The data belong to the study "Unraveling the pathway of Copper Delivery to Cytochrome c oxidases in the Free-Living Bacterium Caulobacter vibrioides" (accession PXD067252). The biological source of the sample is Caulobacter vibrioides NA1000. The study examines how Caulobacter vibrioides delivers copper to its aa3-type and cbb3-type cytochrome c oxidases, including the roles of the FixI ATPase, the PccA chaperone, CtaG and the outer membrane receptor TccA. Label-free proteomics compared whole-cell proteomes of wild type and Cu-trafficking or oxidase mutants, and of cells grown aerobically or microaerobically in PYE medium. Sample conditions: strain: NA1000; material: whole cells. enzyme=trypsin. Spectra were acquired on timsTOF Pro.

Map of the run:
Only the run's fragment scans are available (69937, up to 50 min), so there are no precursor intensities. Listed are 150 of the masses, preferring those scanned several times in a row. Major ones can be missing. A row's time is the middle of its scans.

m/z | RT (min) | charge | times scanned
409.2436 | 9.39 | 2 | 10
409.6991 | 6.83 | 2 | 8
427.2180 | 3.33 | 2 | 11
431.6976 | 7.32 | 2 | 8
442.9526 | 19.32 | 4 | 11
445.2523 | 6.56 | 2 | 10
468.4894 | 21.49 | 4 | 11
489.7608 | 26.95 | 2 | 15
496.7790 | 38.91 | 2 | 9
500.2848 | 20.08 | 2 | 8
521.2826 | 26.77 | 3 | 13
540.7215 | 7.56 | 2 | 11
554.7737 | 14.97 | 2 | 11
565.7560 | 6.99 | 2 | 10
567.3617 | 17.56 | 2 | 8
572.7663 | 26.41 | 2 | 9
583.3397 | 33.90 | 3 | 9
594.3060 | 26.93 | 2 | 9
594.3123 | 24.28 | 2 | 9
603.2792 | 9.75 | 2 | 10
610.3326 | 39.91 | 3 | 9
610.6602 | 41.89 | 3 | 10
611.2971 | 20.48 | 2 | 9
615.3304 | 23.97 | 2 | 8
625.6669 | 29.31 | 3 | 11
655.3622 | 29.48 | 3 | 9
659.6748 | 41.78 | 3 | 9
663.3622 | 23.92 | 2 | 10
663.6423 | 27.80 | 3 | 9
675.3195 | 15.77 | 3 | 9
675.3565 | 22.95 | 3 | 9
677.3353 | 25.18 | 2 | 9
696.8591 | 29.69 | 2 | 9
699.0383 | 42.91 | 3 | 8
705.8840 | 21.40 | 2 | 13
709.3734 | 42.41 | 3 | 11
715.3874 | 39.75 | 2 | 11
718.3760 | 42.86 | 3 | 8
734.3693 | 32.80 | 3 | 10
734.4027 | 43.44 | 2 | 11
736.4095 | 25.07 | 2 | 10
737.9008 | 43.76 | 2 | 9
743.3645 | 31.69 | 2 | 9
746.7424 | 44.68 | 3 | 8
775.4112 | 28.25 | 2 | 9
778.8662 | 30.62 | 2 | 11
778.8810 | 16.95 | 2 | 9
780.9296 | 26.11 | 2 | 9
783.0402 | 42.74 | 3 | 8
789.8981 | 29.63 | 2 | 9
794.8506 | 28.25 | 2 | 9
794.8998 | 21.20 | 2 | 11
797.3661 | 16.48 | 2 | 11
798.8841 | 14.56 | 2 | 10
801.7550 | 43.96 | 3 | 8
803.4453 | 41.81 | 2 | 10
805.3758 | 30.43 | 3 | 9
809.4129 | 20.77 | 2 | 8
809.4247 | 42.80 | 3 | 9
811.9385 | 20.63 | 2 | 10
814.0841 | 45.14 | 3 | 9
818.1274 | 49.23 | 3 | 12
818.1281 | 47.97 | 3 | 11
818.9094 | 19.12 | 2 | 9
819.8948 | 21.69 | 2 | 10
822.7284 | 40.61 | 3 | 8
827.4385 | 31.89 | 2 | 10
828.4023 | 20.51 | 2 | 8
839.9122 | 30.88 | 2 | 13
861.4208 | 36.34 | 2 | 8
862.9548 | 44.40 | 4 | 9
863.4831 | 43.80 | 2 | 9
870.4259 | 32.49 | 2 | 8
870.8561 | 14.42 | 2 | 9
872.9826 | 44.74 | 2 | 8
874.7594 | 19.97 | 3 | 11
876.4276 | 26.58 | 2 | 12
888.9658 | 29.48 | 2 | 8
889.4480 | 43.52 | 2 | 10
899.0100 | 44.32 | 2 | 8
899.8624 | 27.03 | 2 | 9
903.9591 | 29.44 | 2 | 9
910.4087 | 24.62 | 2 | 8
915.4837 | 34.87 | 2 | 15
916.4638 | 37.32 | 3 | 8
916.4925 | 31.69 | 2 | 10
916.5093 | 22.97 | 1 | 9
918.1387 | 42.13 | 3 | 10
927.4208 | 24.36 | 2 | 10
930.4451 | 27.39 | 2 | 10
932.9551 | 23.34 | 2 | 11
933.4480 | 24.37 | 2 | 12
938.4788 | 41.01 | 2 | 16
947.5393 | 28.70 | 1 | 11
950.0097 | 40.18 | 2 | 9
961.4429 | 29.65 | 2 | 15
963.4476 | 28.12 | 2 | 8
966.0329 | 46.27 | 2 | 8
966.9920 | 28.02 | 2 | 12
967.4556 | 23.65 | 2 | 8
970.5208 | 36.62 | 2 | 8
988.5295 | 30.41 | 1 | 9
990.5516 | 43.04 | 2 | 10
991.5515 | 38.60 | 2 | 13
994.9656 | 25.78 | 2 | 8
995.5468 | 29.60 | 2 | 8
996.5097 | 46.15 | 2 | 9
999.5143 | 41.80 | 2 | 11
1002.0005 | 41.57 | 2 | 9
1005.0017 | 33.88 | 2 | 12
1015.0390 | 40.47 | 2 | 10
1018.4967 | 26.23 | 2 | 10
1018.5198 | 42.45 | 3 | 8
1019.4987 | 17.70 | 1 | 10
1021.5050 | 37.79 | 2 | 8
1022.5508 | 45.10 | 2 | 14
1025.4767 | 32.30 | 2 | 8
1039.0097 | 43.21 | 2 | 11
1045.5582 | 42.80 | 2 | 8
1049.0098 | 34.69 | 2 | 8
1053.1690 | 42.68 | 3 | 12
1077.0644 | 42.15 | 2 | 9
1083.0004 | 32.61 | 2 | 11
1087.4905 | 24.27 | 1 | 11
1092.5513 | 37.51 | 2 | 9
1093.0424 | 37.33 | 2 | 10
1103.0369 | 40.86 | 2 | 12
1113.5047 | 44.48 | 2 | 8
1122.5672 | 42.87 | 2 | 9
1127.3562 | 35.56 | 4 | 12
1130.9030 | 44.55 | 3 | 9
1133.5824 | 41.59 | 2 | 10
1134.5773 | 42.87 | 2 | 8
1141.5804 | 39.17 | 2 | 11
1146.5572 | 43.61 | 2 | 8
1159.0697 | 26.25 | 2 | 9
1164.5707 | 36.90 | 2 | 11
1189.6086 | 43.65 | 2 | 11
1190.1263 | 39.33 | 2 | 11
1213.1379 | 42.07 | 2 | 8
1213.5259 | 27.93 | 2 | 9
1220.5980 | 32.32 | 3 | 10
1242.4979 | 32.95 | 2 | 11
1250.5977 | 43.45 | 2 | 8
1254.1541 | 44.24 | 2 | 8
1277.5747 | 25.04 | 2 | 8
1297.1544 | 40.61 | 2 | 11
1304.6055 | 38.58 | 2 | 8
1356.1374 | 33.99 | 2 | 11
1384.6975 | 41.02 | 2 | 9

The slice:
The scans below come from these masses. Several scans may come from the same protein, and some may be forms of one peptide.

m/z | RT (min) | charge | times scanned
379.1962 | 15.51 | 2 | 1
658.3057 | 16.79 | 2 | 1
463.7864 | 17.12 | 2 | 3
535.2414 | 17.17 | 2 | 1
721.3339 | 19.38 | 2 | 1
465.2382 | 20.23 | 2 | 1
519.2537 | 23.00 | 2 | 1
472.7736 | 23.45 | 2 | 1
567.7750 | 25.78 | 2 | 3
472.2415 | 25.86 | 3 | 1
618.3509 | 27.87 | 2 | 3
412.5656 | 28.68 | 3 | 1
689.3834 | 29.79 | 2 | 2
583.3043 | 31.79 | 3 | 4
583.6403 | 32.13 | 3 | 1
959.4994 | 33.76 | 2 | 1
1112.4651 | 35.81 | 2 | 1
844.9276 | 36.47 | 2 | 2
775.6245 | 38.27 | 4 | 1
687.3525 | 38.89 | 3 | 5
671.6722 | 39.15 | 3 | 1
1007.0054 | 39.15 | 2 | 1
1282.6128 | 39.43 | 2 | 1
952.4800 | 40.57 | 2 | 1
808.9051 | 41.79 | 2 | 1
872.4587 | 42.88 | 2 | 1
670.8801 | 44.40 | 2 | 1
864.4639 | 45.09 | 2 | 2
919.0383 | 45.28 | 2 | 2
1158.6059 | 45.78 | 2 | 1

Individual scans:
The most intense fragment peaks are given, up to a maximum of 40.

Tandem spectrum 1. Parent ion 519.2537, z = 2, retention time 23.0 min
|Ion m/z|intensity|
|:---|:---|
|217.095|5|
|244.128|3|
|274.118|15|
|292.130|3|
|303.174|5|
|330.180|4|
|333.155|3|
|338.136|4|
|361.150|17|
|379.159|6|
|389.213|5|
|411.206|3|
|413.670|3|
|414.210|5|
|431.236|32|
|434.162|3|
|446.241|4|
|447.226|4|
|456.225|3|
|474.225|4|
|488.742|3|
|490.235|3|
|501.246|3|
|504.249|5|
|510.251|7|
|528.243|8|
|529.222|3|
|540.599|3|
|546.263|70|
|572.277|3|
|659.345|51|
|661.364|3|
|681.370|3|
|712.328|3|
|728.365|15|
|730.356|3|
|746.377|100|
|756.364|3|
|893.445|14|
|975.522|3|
Best candidate: GSFSIDQQR
Posterior probability: 99%
Annotation:
746.377 → y6
546.263 → y4
659.345 → y5
431.236 → y3
361.150 → b4-H2O
274.118 → b3-H2O
728.365 → y6-H2O
893.445 → y7
528.243 → y4-H2O
510.251 → p-H2O(2+)
379.159 → b4
414.210 → y3-NH3
303.174 → y2
447.226 → y7(2+)
330.180 → y5(2+)
292.130 → b3

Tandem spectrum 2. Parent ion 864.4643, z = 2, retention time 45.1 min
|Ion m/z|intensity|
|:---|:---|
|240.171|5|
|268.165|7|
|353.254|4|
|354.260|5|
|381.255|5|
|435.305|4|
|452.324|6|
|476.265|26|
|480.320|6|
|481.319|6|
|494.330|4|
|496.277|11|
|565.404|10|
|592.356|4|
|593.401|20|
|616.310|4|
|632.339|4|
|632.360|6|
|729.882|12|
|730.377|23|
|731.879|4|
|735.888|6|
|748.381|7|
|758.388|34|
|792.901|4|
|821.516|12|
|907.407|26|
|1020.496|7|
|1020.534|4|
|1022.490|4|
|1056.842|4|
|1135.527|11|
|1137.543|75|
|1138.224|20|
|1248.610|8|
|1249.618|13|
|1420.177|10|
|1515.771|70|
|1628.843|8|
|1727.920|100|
Best candidate: VLGPILDLC(cam)DGVMVAR
Posterior probability: 99%
Annotation:
1727.920 → p
1515.771 → y14
758.388 → y14(2+)
476.265 → y4
907.407 → y8
593.401 → b6
729.882 → y13(2+)
821.516 → b8
1135.527 → y10
1248.610 → y11
1628.843 → y15
1020.496 → y9
268.165 → internal LGP
632.360 → y6
480.320 → b5
452.324 → a5

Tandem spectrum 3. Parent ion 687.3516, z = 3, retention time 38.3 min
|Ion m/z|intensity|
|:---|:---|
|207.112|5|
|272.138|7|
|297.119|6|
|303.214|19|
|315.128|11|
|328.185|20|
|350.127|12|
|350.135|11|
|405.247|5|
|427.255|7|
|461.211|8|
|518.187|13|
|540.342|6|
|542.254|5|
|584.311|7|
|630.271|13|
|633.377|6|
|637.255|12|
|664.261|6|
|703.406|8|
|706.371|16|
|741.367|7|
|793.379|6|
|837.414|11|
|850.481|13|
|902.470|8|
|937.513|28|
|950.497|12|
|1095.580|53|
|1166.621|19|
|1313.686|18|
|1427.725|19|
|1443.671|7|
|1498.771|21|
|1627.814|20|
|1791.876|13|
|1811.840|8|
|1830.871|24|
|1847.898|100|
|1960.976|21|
Best candidate: VLGYEANFAGTSFATLDKR
Posterior probability: 99%
Annotation:
1847.898 → y17
1095.580 → y10
937.513 → y8
1830.871 → y17-NH3
1960.976 → y18
1498.771 → y14
1627.814 → y15
1166.621 → y11
1427.725 → y13
303.214 → y2
1313.686 → y12
850.481 → y7
315.128 → internal EAN
350.135 → internal GYE
703.406 → y6
741.367 → y14-NH3(2+)
297.119 → internal EAN-H2O

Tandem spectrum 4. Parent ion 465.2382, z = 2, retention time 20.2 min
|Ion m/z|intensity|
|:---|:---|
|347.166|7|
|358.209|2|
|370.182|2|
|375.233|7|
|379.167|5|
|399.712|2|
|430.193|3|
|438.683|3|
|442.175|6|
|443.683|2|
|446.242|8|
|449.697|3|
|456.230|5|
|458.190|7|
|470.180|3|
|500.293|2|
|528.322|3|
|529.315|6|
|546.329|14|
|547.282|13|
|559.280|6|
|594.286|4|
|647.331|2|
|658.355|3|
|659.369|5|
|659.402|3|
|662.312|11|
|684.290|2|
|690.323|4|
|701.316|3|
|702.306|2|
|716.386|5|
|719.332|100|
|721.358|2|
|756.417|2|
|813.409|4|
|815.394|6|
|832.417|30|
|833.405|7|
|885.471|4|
Best candidate: no peptide assigned

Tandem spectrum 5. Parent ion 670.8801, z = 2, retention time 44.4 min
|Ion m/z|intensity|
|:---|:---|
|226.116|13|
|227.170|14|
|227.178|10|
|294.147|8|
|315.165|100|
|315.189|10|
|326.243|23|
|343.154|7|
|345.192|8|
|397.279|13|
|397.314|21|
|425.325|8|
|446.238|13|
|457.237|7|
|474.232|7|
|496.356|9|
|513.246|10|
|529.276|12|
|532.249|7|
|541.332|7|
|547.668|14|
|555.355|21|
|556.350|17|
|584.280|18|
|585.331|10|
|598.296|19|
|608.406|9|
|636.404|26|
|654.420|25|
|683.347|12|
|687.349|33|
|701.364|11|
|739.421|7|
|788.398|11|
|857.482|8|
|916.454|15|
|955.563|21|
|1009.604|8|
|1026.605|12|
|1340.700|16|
Best candidate: LLVVAGTPFGAPGAA
Posterior probability: 99%
Annotation:
315.165 → y4
687.349 → y8
636.404 → b7-H2O
654.420 → b7
326.243 → b3
955.563 → b10
916.454 → y11
1026.605 → b11
788.398 → y9
227.178 → b2
496.356 → b5

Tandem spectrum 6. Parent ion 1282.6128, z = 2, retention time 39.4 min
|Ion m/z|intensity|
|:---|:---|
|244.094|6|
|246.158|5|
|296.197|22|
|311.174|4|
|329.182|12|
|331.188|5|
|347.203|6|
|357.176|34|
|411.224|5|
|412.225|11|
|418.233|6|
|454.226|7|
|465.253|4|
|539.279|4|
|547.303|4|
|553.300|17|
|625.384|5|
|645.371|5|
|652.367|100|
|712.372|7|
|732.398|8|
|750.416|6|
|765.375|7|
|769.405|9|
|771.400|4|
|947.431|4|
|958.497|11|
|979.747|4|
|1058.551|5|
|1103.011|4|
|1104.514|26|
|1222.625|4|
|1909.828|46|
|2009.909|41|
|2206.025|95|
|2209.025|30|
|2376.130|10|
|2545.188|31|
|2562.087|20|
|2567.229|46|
Best candidate: VIANGAWGFAATNN(deam)MSPESVAQTAR
Posterior probability: 45%
Other possibilities: VIANGAWGFAATN(deam)NMSPESVAQTAR, probability 35%; VIANGAWGFAATNNMSPESVAQTAR as its M+1 isotope, probability 5%
Either deamidation, or the instrument picked a heavier isotope.
Annotation for the leading candidate:
958.497 → y9
769.405 → b8
732.398 → y7
712.372 → b7
347.203 → y3
246.158 → y2
1058.551 → b11
645.371 → y6

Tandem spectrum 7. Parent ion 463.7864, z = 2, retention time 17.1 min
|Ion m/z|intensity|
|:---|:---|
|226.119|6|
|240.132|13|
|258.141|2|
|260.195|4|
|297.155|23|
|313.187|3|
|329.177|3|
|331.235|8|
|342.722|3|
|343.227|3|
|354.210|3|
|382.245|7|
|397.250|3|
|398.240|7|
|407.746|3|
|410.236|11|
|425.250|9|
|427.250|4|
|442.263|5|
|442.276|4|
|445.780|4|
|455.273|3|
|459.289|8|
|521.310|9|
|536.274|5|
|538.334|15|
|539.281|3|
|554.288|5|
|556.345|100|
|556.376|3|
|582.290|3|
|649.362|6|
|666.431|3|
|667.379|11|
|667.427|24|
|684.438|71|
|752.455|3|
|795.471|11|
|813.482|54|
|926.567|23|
Best candidate: IEKPQALK
Posterior probability: 99%
Annotation:
556.345 → y5
684.438 → y6
813.482 → y7
297.155 → internal PQA
926.567 → p
795.471 → y7-H2O
667.379 → b6
410.236 → internal PQAL
425.250 → internal KPQA
331.235 → y3
459.289 → y4
398.240 → y7-H2O(2+)
226.119 → internal PQ
649.362 → b6-H2O
442.263 → y4-NH3
260.195 → y2
313.187 → internal QAL
342.722 → y6(2+)
455.273 → p-NH3(2+)

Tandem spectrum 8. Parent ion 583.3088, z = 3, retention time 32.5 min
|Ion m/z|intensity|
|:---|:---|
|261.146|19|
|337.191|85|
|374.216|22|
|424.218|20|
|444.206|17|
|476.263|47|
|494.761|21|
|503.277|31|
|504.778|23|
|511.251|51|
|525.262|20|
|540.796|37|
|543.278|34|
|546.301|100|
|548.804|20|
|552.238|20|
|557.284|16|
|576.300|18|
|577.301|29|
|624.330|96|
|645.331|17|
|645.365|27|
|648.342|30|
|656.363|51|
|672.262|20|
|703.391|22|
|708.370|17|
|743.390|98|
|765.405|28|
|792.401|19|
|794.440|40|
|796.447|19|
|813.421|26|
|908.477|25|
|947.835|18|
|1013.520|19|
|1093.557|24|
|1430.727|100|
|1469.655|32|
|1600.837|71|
Best candidate: AEDKVLSPNGIISYNK
Posterior probability: 99%
Annotation:
743.390 → b7
624.330 → y5
656.363 → b6
511.251 → y4
794.440 → y7
543.278 → b5
503.277 → y9(2+)
577.301 → p-H2O(3+)
765.405 → y14-H2O(2+)
908.477 → y8
494.761 → y9-NH3(2+)
424.218 → y3
525.262 → b5-H2O
792.401 → b15-H2O(2+)
444.206 → b4

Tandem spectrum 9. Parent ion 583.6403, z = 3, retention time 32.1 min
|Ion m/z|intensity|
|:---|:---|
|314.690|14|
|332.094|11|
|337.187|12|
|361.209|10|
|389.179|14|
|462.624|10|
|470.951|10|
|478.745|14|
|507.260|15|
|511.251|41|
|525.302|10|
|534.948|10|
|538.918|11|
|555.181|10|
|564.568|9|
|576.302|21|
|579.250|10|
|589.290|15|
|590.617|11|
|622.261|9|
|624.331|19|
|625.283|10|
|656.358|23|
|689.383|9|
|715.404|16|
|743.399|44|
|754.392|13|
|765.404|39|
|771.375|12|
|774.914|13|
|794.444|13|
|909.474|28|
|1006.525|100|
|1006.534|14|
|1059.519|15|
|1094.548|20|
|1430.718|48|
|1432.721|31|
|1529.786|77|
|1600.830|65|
Relative to scan 8, the neutral mass is about 0.99 Da heavier. Shared peaks include scan 8's b6, b7, y4, y5 and y7. Moved by the same mass: scan 8's y8 to 909.474.
Best candidate: AEDKVLSPN(deam)GIISYNK
Posterior probability: 90%
Annotation:
1006.525 → y9
743.399 → b7
511.251 → y4
909.474 → y8
656.358 → b6
624.331 → y5
715.404 → a7
774.914 → y14(2+)
794.444 → y7

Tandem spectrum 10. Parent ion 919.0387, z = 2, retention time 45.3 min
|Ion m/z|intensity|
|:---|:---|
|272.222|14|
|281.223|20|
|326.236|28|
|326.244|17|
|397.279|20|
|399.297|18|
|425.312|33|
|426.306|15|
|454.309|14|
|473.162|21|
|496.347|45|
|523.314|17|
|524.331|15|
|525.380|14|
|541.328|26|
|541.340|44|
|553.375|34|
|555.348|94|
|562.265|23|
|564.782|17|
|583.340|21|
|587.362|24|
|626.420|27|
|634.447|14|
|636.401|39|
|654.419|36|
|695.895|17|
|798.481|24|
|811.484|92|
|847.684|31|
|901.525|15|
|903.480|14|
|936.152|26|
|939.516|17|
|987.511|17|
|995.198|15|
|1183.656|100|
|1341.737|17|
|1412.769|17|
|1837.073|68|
Against scan 5, this peptide measures about 496.32 Da heavier. Shared peaks include that scan's b3, b5 and b7. Shifted by that mass: that scan's y4 to 811.484 (y8 here), y8 to 1183.656 (y12 here), y11 to 1412.769 (y15 here).
Best candidate: LLVVAGTPFGAPGAANLLR
Posterior probability: 90%
Annotation:
1183.656 → y12
811.484 → y8
1837.073 → p
496.347 → b5
636.401 → b7-H2O
654.419 → b7
553.375 → b6
425.312 → b4
626.420 → a7
326.244 → b3
1341.737 → y14
1412.769 → y15
525.380 → a6

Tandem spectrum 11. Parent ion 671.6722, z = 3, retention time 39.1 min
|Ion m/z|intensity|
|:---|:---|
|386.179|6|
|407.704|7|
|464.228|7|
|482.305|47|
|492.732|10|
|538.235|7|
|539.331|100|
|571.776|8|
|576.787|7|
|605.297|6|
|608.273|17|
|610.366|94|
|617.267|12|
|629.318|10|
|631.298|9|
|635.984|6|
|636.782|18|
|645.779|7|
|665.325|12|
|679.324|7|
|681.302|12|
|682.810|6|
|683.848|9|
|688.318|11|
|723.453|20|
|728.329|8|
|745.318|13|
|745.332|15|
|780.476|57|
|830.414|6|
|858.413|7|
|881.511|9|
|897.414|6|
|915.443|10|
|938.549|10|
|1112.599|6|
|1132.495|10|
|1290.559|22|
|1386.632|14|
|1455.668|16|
Best candidate: FTHMLDLGC(cam)GTGLAGPPLR
Posterior probability: 99%
Annotation:
539.331 → y5
610.366 → y6
780.476 → y8
482.305 → y4
1290.559 → b12
723.453 → y7
636.782 → b12-H2O(2+)
608.273 → b11-H2O(2+)
745.332 → b6
617.267 → b11(2+)
1132.495 → b10
915.443 → b8
938.549 → y10
683.848 → y14-NH3(2+)
881.511 → y9
645.779 → b12(2+)
858.413 → b7
538.235 → b9(2+)
897.414 → b8-H2O
386.179 → b3

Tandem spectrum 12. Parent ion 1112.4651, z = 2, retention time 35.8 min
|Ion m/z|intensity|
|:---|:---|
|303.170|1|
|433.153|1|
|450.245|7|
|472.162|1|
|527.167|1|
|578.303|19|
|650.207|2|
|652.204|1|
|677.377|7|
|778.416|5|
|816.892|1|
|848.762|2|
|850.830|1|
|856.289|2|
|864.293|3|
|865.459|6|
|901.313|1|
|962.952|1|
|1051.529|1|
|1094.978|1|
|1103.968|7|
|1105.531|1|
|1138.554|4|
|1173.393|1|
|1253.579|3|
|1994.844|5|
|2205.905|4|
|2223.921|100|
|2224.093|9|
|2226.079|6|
Best candidate: TESDGC(cam)SYADSWSTVQFQR
Posterior probability: 99%
Annotation:
2223.921 → p
578.303 → y4
450.245 → y3
1103.968 → p-NH3(2+)
677.377 → y5
865.459 → y7
778.416 → y6
1138.554 → y9
1253.579 → y10
650.207 → b6
1173.393 → b11
433.153 → b4
1051.529 → y8
472.162 → b5-H2O

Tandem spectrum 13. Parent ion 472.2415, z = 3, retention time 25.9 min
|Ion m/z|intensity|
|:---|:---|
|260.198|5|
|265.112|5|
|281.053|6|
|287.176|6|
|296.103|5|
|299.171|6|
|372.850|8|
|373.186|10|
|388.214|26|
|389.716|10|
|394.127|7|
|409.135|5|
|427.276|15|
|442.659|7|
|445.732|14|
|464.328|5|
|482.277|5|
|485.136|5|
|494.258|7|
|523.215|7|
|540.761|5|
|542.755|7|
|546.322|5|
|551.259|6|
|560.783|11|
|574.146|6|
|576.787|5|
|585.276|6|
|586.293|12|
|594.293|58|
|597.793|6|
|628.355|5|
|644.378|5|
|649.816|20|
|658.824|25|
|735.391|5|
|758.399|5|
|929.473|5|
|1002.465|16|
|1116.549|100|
Best candidate: VQAPEDMAELRR
Posterior probability: 99%
Annotation:
1116.549 → y9
594.293 → y10(2+)
388.214 → y6(2+)
649.816 → y11-NH3(2+)
1002.465 → y8-NH3
427.276 → y3-NH3
445.732 → y7(2+)
373.186 → y9(3+) isotope
372.850 → y9(3+)
299.171 → b3
287.176 → y4(2+)
758.399 → y6-NH3
644.378 → y5

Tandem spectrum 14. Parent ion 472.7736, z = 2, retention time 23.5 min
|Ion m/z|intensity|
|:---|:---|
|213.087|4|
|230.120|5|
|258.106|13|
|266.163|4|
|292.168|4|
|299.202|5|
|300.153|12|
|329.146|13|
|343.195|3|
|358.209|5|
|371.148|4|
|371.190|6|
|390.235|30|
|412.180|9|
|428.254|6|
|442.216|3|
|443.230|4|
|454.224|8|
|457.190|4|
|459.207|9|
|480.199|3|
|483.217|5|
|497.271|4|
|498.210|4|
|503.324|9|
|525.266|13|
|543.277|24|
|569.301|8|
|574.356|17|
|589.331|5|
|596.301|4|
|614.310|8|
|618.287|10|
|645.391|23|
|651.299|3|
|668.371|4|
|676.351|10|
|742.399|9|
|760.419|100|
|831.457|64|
Best candidate: LADAALTAAK
Posterior probability: 99%
Annotation:
760.419 → y8
831.457 → y9
390.235 → y4
645.391 → y7
574.356 → y6
258.106 → internal ADA
329.146 → internal ADAA
300.153 → b3
503.324 → y5
742.399 → y8-H2O
371.190 → b4
343.195 → a4

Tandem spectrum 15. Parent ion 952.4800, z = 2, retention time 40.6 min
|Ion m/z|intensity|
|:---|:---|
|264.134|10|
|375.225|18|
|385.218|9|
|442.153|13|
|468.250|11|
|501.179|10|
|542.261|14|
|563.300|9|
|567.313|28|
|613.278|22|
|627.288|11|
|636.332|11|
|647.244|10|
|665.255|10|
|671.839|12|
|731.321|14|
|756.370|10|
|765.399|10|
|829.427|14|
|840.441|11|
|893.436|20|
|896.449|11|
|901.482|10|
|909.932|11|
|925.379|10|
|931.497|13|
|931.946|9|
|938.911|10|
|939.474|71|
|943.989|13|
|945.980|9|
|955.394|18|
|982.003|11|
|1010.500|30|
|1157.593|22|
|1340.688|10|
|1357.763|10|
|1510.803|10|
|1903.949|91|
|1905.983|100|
Best candidate: VLGYEANFAGTSFATLDK
Posterior probability: 90%
Annotation:
1903.949 → p
939.474 → y9
1010.500 → y10
1157.593 → y11
375.225 → y3
671.839 → y13(2+)

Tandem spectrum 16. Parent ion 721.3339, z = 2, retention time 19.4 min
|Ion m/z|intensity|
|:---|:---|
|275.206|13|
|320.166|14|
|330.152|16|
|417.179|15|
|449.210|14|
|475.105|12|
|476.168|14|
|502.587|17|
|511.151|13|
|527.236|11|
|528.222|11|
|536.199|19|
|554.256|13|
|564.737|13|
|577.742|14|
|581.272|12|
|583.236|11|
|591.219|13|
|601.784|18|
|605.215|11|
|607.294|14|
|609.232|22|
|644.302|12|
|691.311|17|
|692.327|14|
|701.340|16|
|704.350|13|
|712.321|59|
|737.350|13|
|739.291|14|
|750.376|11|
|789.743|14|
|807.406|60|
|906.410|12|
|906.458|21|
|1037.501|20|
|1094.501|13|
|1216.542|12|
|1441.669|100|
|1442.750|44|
Best candidate: M(ox)TVTDAGPGYANTK
Posterior probability: 90%
Annotation:
1441.669 → p
807.406 → y8
712.321 → p-H2O(2+)
330.152 → b3-H2O
320.166 → a3
449.210 → b4
1094.501 → y11
750.376 → y7

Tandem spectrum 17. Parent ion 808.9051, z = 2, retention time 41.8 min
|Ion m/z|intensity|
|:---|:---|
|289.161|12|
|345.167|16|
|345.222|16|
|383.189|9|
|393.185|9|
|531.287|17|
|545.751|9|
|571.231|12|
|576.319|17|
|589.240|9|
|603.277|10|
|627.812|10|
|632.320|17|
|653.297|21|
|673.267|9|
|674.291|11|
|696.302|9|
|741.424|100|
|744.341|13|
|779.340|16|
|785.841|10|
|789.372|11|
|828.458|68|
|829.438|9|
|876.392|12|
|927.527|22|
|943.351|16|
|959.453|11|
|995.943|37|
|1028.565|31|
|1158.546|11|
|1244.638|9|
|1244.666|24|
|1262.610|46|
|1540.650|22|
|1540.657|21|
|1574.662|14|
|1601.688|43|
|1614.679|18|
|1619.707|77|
Best candidate: WWDTTVSPILEGGR
Posterior probability: 99%
Annotation:
741.424 → y7
828.458 → y8
1028.565 → y10
927.527 → y9
531.287 → y5
345.167 → a2
876.392 → b7
289.161 → y3
571.231 → b4-H2O
589.240 → b4
1244.638 → y12

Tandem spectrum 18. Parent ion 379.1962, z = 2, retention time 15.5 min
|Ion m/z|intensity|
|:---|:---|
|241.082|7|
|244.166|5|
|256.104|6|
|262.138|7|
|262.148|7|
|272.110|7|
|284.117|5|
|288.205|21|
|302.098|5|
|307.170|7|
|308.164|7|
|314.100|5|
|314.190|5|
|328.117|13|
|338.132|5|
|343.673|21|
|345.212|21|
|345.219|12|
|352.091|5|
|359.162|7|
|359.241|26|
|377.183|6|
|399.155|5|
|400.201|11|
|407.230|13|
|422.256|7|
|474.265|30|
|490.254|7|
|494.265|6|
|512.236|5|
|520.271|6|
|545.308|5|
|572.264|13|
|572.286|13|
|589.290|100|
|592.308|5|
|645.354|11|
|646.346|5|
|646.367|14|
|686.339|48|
Best candidate: APDDAIR
Posterior probability: 98%
Annotation:
589.290 → y5
686.339 → y6
474.265 → y4
359.241 → y3
343.673 → y6(2+)
288.205 → y2
572.264 → y5-NH3
302.098 → internal DDA
284.117 → b3
512.236 → internal PDDAI
399.155 → b4

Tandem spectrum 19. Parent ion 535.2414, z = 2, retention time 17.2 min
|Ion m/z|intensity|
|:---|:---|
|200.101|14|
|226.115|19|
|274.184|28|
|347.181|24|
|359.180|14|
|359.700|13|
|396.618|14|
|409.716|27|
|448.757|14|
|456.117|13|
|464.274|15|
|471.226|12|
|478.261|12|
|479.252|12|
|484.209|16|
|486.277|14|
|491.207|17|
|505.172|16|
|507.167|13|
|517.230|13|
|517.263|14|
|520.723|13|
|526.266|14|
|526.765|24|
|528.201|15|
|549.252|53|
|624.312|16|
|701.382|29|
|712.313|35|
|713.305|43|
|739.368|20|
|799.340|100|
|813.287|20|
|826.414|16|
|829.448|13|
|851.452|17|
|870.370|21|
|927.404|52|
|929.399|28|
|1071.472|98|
Best candidate: AAGASYC(cam)DVR
Posterior probability: 99%
Annotation:
799.340 → y6
549.252 → y4
927.404 → y8
712.313 → y5
274.184 → y2
870.370 → y7
491.207 → y9-NH3(2+)
200.101 → b3

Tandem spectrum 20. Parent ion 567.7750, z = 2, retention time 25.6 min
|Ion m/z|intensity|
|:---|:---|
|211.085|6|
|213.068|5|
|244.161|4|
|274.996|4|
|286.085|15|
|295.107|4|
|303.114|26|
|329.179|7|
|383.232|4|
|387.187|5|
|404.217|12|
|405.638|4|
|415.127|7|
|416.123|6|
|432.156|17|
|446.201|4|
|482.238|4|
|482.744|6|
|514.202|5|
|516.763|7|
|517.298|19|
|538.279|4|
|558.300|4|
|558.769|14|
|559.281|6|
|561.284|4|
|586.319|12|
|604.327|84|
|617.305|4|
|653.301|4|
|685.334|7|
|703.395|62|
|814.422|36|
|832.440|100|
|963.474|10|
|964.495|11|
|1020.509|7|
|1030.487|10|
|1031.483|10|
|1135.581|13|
Best candidate: NGMEVSLQEK
Posterior probability: 99%
Annotation:
832.440 → y7
604.327 → y5
703.395 → y6
814.422 → y7-H2O
303.114 → b3
517.298 → y4
432.156 → b4
286.085 → b3-NH3
558.769 → p-H2O(2+)
586.319 → y5-H2O
404.217 → y3
963.474 → y8
415.127 → b4-NH3
329.179 → internal SLQ
1020.509 → y9
514.202 → b5-NH3
387.187 → y3-NH3
482.238 → y8(2+)

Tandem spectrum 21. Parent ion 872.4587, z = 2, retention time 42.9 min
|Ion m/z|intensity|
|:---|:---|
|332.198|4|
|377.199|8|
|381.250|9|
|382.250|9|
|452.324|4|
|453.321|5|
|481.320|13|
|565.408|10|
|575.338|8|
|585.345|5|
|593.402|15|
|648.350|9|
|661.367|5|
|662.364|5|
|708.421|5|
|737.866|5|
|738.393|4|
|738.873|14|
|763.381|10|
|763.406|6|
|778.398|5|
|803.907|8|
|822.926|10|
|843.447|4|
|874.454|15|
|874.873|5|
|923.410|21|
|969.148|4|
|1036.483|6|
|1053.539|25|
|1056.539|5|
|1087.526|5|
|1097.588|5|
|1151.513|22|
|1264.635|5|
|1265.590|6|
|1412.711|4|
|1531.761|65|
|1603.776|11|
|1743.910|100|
Relative to scan 2, this peptide measures about 15.99 Da heavier. Shared peaks include that scan's b6. Shifted by that mass, divided by the ion's charge: scan 2's y6 to 648.350, y8 to 923.410, y9 to 1036.483, y10 to 1151.513, y13(2+) to 737.866.
Best candidate: VLGPILDLC(cam)DGVM(ox)VAR
Posterior probability: 99%
Annotation:
1743.910 → p
1531.761 → y14
1151.513 → y10
923.410 → y8
593.402 → b6
763.381 → y7
822.926 → y15(2+)
565.408 → a6
648.350 → y6
381.250 → internal LGPI
1036.483 → y9
708.421 → b7
1087.526 → y10-CH4SO
737.866 → y13(2+)
Apparently also in the isolation window: AFISGGGVSDIYVVMAR, charge 2, m/z 871.45; its peaks: b3 332.198, y3 377.199, y6 738.393, y9 1053.539

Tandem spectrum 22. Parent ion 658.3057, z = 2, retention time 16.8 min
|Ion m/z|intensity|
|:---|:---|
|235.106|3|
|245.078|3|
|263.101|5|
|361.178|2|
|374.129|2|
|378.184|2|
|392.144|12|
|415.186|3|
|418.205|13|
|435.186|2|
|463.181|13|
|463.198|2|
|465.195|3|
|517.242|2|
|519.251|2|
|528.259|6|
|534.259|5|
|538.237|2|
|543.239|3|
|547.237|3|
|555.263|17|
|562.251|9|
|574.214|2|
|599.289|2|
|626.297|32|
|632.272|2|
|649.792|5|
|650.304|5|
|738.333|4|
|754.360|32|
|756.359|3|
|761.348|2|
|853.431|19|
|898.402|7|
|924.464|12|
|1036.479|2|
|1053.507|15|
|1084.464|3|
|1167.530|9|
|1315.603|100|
Best candidate: FDEAVQAHGEGR
Posterior probability: 99%
Annotation:
1315.603 → p
626.297 → y6
754.360 → y7
853.431 → y8
555.263 → y5
1053.507 → y10
418.205 → y4
463.181 → b4
924.464 → y9
392.144 → b3
562.251 → b5
898.402 → b8
649.792 → p-NH3(2+)
534.259 → a5
263.101 → b2
235.106 → a2
245.078 → internal DE
1084.464 → b10
761.348 → b7
538.237 → y5-NH3
374.129 → b3-H2O
435.186 → a4
361.178 → y3
1036.479 → y10-NH3

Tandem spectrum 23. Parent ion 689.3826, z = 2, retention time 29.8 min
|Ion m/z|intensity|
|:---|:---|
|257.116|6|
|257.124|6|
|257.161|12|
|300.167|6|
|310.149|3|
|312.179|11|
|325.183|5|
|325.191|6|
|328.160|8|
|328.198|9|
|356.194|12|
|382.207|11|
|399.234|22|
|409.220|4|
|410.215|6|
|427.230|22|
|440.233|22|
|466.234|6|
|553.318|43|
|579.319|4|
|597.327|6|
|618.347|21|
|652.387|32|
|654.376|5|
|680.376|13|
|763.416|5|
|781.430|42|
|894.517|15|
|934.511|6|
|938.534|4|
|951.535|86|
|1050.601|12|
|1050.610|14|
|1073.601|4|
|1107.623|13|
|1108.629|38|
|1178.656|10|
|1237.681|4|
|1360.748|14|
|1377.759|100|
Best candidate: AAGAGVGLEVIQHR
Posterior probability: 99%
Annotation:
1377.759 → p
951.535 → y8
553.318 → y4
781.430 → y6
652.387 → y5
399.234 → a6
440.233 → y3
427.230 → b6
618.347 → y12(2+)
894.517 → y7
680.376 → p-H2O(2+)
1107.623 → y10
1050.601 → y9
312.179 → y2
1178.656 → y11
328.160 → b5
934.511 → y8-NH3
257.124 → internal AGAG
597.327 → b8
300.167 → a5
466.234 → b7-H2O
763.416 → y6-H2O
579.319 → b8-H2O
938.534 → b11
409.220 → b6-H2O
310.149 → b5-H2O

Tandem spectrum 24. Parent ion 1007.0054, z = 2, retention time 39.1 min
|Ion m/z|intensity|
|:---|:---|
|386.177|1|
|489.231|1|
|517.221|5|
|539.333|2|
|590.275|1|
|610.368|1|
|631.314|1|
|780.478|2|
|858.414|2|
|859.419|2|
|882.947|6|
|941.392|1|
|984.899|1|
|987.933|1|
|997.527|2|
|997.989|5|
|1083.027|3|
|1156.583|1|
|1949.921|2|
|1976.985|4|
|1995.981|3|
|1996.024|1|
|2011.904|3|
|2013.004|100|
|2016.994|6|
The same neutral mass as scan 11, at another charge and at about the same time. Recurring here: that scan's b3, b7, y5, y6 and y8.
Best candidate: FTHMLDLGC(cam)GTGLAGPPLR
Posterior probability: 90%
Annotation:
2013.004 → p
882.947 → y17(2+)
997.989 → p-H2O(2+)
517.221 → b4
780.478 → y8
858.414 → b7
539.333 → y5
610.368 → y6
386.177 → b3
489.231 → a4

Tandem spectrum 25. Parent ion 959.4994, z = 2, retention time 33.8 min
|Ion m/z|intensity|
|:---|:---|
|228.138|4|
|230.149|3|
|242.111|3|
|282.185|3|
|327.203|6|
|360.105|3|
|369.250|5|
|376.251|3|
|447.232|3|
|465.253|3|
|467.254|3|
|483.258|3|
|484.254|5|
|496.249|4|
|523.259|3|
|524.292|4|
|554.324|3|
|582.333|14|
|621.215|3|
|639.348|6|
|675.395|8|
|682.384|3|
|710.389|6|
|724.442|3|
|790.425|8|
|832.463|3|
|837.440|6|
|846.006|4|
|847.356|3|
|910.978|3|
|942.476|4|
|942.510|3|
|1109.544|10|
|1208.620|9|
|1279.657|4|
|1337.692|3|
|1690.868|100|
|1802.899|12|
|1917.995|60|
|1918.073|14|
Best candidate: VQPGSLGAVGFDDEGIKTK
Posterior probability: 90%
Annotation:
1690.868 → y17
1917.995 → p
582.333 → b6
1109.544 → y10
1208.620 → y11
675.395 → y6
790.425 → y7
710.389 → b8
639.348 → b7
1279.657 → y12
228.138 → b2
230.149 → y2-H2O
360.105 → internal DDE
483.258 → internal PGSLGA
376.251 → y3

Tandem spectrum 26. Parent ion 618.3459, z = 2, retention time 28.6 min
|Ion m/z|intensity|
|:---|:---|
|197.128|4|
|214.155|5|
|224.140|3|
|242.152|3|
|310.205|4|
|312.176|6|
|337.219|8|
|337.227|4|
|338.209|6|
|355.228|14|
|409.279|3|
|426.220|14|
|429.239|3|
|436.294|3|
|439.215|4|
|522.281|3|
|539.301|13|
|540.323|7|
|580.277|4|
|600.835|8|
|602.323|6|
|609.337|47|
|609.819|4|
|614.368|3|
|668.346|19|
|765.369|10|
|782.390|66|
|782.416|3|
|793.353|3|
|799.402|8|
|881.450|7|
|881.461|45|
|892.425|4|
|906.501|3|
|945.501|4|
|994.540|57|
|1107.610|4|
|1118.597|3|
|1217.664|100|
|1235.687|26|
Best candidate: QLLVNELNHR
Posterior probability: 99%
Annotation:
782.390 → y6
994.540 → y8
609.337 → p-H2O(2+)
881.461 → y7
1235.687 → p
668.346 → y5
355.228 → b3
426.220 → y3
539.301 → y4
765.369 → y6-NH3
312.176 → y2
338.209 → b3-NH3
214.155 → a2
337.227 → b3-H2O
1107.610 → y9
436.294 → b4-H2O
906.501 → b8-H2O
242.152 → b2
224.140 → b2-H2O
522.281 → y4-NH3

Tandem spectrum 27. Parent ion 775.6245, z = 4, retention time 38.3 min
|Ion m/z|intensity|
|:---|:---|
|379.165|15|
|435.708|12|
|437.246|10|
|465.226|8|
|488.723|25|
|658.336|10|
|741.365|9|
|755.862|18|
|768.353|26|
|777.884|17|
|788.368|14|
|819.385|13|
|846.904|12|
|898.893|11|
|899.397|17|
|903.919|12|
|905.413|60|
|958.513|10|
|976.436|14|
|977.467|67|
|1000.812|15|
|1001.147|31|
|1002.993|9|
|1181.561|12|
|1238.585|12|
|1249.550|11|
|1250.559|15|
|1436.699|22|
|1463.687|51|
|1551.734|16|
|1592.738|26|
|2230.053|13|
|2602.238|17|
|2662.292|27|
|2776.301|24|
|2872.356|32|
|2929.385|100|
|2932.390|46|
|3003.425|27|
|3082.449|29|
Best candidate: VAGPDGFARPEPVDVETLC(cam)LAHSEDYVR
Posterior probability: 90%
Annotation:
2929.385 → y26
905.413 → y7
1463.687 → y12
2872.356 → y25
1001.147 → y27(3+) isotope
1592.738 → y13
768.353 → y6
488.723 → y8(2+)
1436.699 → y25(2+)
1250.559 → y10 isotope
1000.812 → y27(3+)
976.436 → y8
788.368 → y13-NH3(2+)
819.385 → y21(3+)
903.919 → y15(2+)
1249.550 → y10
437.246 → y3

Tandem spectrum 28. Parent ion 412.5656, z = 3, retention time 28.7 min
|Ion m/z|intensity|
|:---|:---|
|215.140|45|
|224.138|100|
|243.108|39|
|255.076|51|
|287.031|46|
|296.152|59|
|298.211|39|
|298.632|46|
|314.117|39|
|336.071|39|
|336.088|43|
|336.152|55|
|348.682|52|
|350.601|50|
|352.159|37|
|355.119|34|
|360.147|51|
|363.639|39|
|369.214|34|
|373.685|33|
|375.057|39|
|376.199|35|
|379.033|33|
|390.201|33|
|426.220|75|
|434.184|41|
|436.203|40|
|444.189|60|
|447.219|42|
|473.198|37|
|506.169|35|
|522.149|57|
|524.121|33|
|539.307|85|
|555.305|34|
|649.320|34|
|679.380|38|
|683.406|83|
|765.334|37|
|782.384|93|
Same neutral mass as scan 26, at another charge and at about the same time. The peaks in common include scan 26's y3, y4 and y6.
Best candidate: QLLVNELNHR
Posterior probability: 90%
Annotation:
224.138 → b2-H2O
782.384 → y6
539.307 → y4
426.220 → y3
679.380 → b6-H2O

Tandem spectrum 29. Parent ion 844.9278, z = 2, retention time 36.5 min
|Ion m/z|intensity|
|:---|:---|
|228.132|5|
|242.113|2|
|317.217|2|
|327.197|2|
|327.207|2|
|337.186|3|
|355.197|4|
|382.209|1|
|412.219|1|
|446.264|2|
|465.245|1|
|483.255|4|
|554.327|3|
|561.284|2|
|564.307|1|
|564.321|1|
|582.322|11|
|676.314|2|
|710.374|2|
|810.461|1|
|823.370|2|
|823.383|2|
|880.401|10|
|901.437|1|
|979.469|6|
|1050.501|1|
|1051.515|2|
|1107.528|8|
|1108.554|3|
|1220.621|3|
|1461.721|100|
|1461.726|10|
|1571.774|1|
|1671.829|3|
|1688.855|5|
Compared with scan 25, the neutral mass is about 229.14 Da lighter. Recurring here: scan 25's b2, b6 and b8. Shifted by that mass: that scan's y6 to 446.264 (y4 here), y7 to 561.284 (y5 here), y10 to 880.401 (y8 here), y11 to 979.469 (y9 here), y12 to 1050.501 (y10 here).
Best candidate: VQPGSLGAVGFDDEGIK
Posterior probability: 99%
Annotation:
1461.721 → y15
582.322 → b6
880.401 → y8
1107.528 → y11
979.469 → y9
228.132 → b2
355.197 → internal PGSL
483.255 → internal PGSLGA
554.327 → a6
1220.621 → y12
561.284 → y5
823.383 → y7
446.264 → y4
317.217 → y3
676.314 → y6
710.374 → b8
242.113 → internal PGS
412.219 → internal PGSLG
1050.501 → y10
564.307 → b6-H2O
1571.774 → y16-H2O
382.209 → b4

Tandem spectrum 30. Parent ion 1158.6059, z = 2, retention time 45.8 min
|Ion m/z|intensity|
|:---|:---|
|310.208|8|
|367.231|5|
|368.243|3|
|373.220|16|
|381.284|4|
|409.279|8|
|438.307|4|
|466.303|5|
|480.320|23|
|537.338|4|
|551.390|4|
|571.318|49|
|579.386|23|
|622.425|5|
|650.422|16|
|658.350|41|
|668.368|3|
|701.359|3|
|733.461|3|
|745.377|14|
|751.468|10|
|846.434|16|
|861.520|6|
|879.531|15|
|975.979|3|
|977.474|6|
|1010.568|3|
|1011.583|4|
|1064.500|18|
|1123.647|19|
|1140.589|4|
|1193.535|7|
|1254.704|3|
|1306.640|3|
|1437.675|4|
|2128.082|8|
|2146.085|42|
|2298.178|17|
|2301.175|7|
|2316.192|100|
Best candidate: GIPVIVATQMLESMTSSPTPTR
Posterior probability: 99%
Annotation:
2316.192 → p
571.318 → y5
2146.085 → y20
658.350 → y6
480.320 → b5
579.386 → b6
1123.647 → b11
1064.500 → y10
650.422 → b7
846.434 → y8
373.220 → y3
879.531 → b9
745.377 → y7
751.468 → b8
409.279 → internal PVIV
2128.082 → y20-H2O
1193.535 → y11
977.474 → y9
861.520 → b9-H2O
367.231 → b4
622.425 → a7
551.390 → a6
1437.675 → y13
733.461 → b8-H2O
1306.640 → y12
1010.568 → b10

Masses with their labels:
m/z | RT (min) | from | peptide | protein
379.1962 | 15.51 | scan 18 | APDDAIR | SAM-dependent methyltransferase (A0A0H3CA07)
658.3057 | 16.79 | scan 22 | FDEAVQAHGEGR | SAM-dependent methyltransferase (A0A0H3CA07)
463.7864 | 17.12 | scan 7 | IEKPQALK | Pyruvate kinase (A0A0H3C915)
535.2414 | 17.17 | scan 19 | AAGASYC(cam)DVR | Zinc metalloprotease (A0A0H3CAA6)
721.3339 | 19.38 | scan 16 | M(ox)TVTDAGPGYANTK | Pyruvate kinase (A0A0H3C915)
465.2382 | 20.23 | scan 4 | unassigned | -
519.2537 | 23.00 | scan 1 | GSFSIDQQR | Zinc metalloprotease (A0A0H3CAA6)
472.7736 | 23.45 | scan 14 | LADAALTAAK | Zinc metalloprotease (A0A0H3CAA6)
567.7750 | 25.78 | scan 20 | NGMEVSLQEK | Zinc metalloprotease (A0A0H3CAA6)
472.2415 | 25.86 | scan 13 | VQAPEDMAELRR | Pyruvate kinase (A0A0H3C915)
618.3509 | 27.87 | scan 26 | QLLVNELNHR | histidine kinase (A0A0H3CB45)
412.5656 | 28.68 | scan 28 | QLLVNELNHR | histidine kinase (A0A0H3CB45)
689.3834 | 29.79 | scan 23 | AAGAGVGLEVIQHR | SAM-dependent methyltransferase (A0A0H3CA07)
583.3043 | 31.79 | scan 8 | AEDKVLSPNGIISYNK | Zinc metalloprotease (A0A0H3CAA6)
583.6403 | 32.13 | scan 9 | AEDKVLSPN(deam)GIISYNK | Zinc metalloprotease (A0A0H3CAA6)
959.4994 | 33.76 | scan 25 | VQPGSLGAVGFDDEGIKTK | Zinc metalloprotease (A0A0H3CAA6)
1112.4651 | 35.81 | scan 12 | TESDGC(cam)SYADSWSTVQFQR | Zinc metalloprotease (A0A0H3CAA6)
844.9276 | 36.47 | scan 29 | VQPGSLGAVGFDDEGIK | Zinc metalloprotease (A0A0H3CAA6)
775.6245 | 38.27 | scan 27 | VAGPDGFARPEPVDVETLC(cam)LAHSEDYVR | Deacetylase (A0A0H3CD28)
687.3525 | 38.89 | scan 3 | VLGYEANFAGTSFATLDKR | Zinc metalloprotease (A0A0H3CAA6)
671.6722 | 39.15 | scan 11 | FTHMLDLGC(cam)GTGLAGPPLR | SAM-dependent methyltransferase (A0A0H3CA07)
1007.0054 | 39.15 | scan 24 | FTHMLDLGC(cam)GTGLAGPPLR | SAM-dependent methyltransferase (A0A0H3CA07)
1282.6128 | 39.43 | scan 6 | VIANGAWGFAATNN(deam)MSPESVAQTAR (uncertain) | Zinc metalloprotease (A0A0H3CAA6)
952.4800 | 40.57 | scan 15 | VLGYEANFAGTSFATLDK | Zinc metalloprotease (A0A0H3CAA6)
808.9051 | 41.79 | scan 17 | WWDTTVSPILEGGR | histidine kinase (A0A0H3CB45)
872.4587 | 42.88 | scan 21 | VLGPILDLC(cam)DGVM(ox)VAR | Pyruvate kinase (A0A0H3C915)
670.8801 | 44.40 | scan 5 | LLVVAGTPFGAPGAA | Pyruvate kinase (A0A0H3C915)
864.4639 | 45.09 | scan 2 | VLGPILDLC(cam)DGVMVAR | Pyruvate kinase (A0A0H3C915)
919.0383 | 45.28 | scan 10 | LLVVAGTPFGAPGAANLLR | Pyruvate kinase (A0A0H3C915)
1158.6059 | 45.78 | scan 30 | GIPVIVATQMLESMTSSPTPTR | Pyruvate kinase (A0A0H3C915)

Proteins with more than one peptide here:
- Scans 1, 3, 6, 8, 9, 12, 14, 15, 19, 20, 25 and 29: 11 peptides of Zinc metalloprotease (CCNA_02914, A0A0H3CAA6). These scans cover residues 43-62, 93-117, 154-163, 247-262, 317-335, 353-371, 397-415 and 447-455 of its 543 residues.
- Scans 2, 5, 7, 10, 13, 16, 21 and 30: 7 peptides of Pyruvate kinase (CCNA_02130, A0A0H3C915). These scans cover residues 133-146, 195-206, 218-241, 268-289 and 447-465 of its 476 residues.
- Scans 11, 18, 22, 23 and 24: 4 peptides of SAM-dependent methyltransferase (CCNA_02530, A0A0H3CA07). These scans cover residues 10-21, 177-183, 241-259 and 363-376 of its 401 residues.
- Scans 17, 26 and 28: 2 peptides of histidine kinase (CCNA_02637, A0A0H3CB45). These scans cover residues 103-116 and 138-147 of its 338 residues.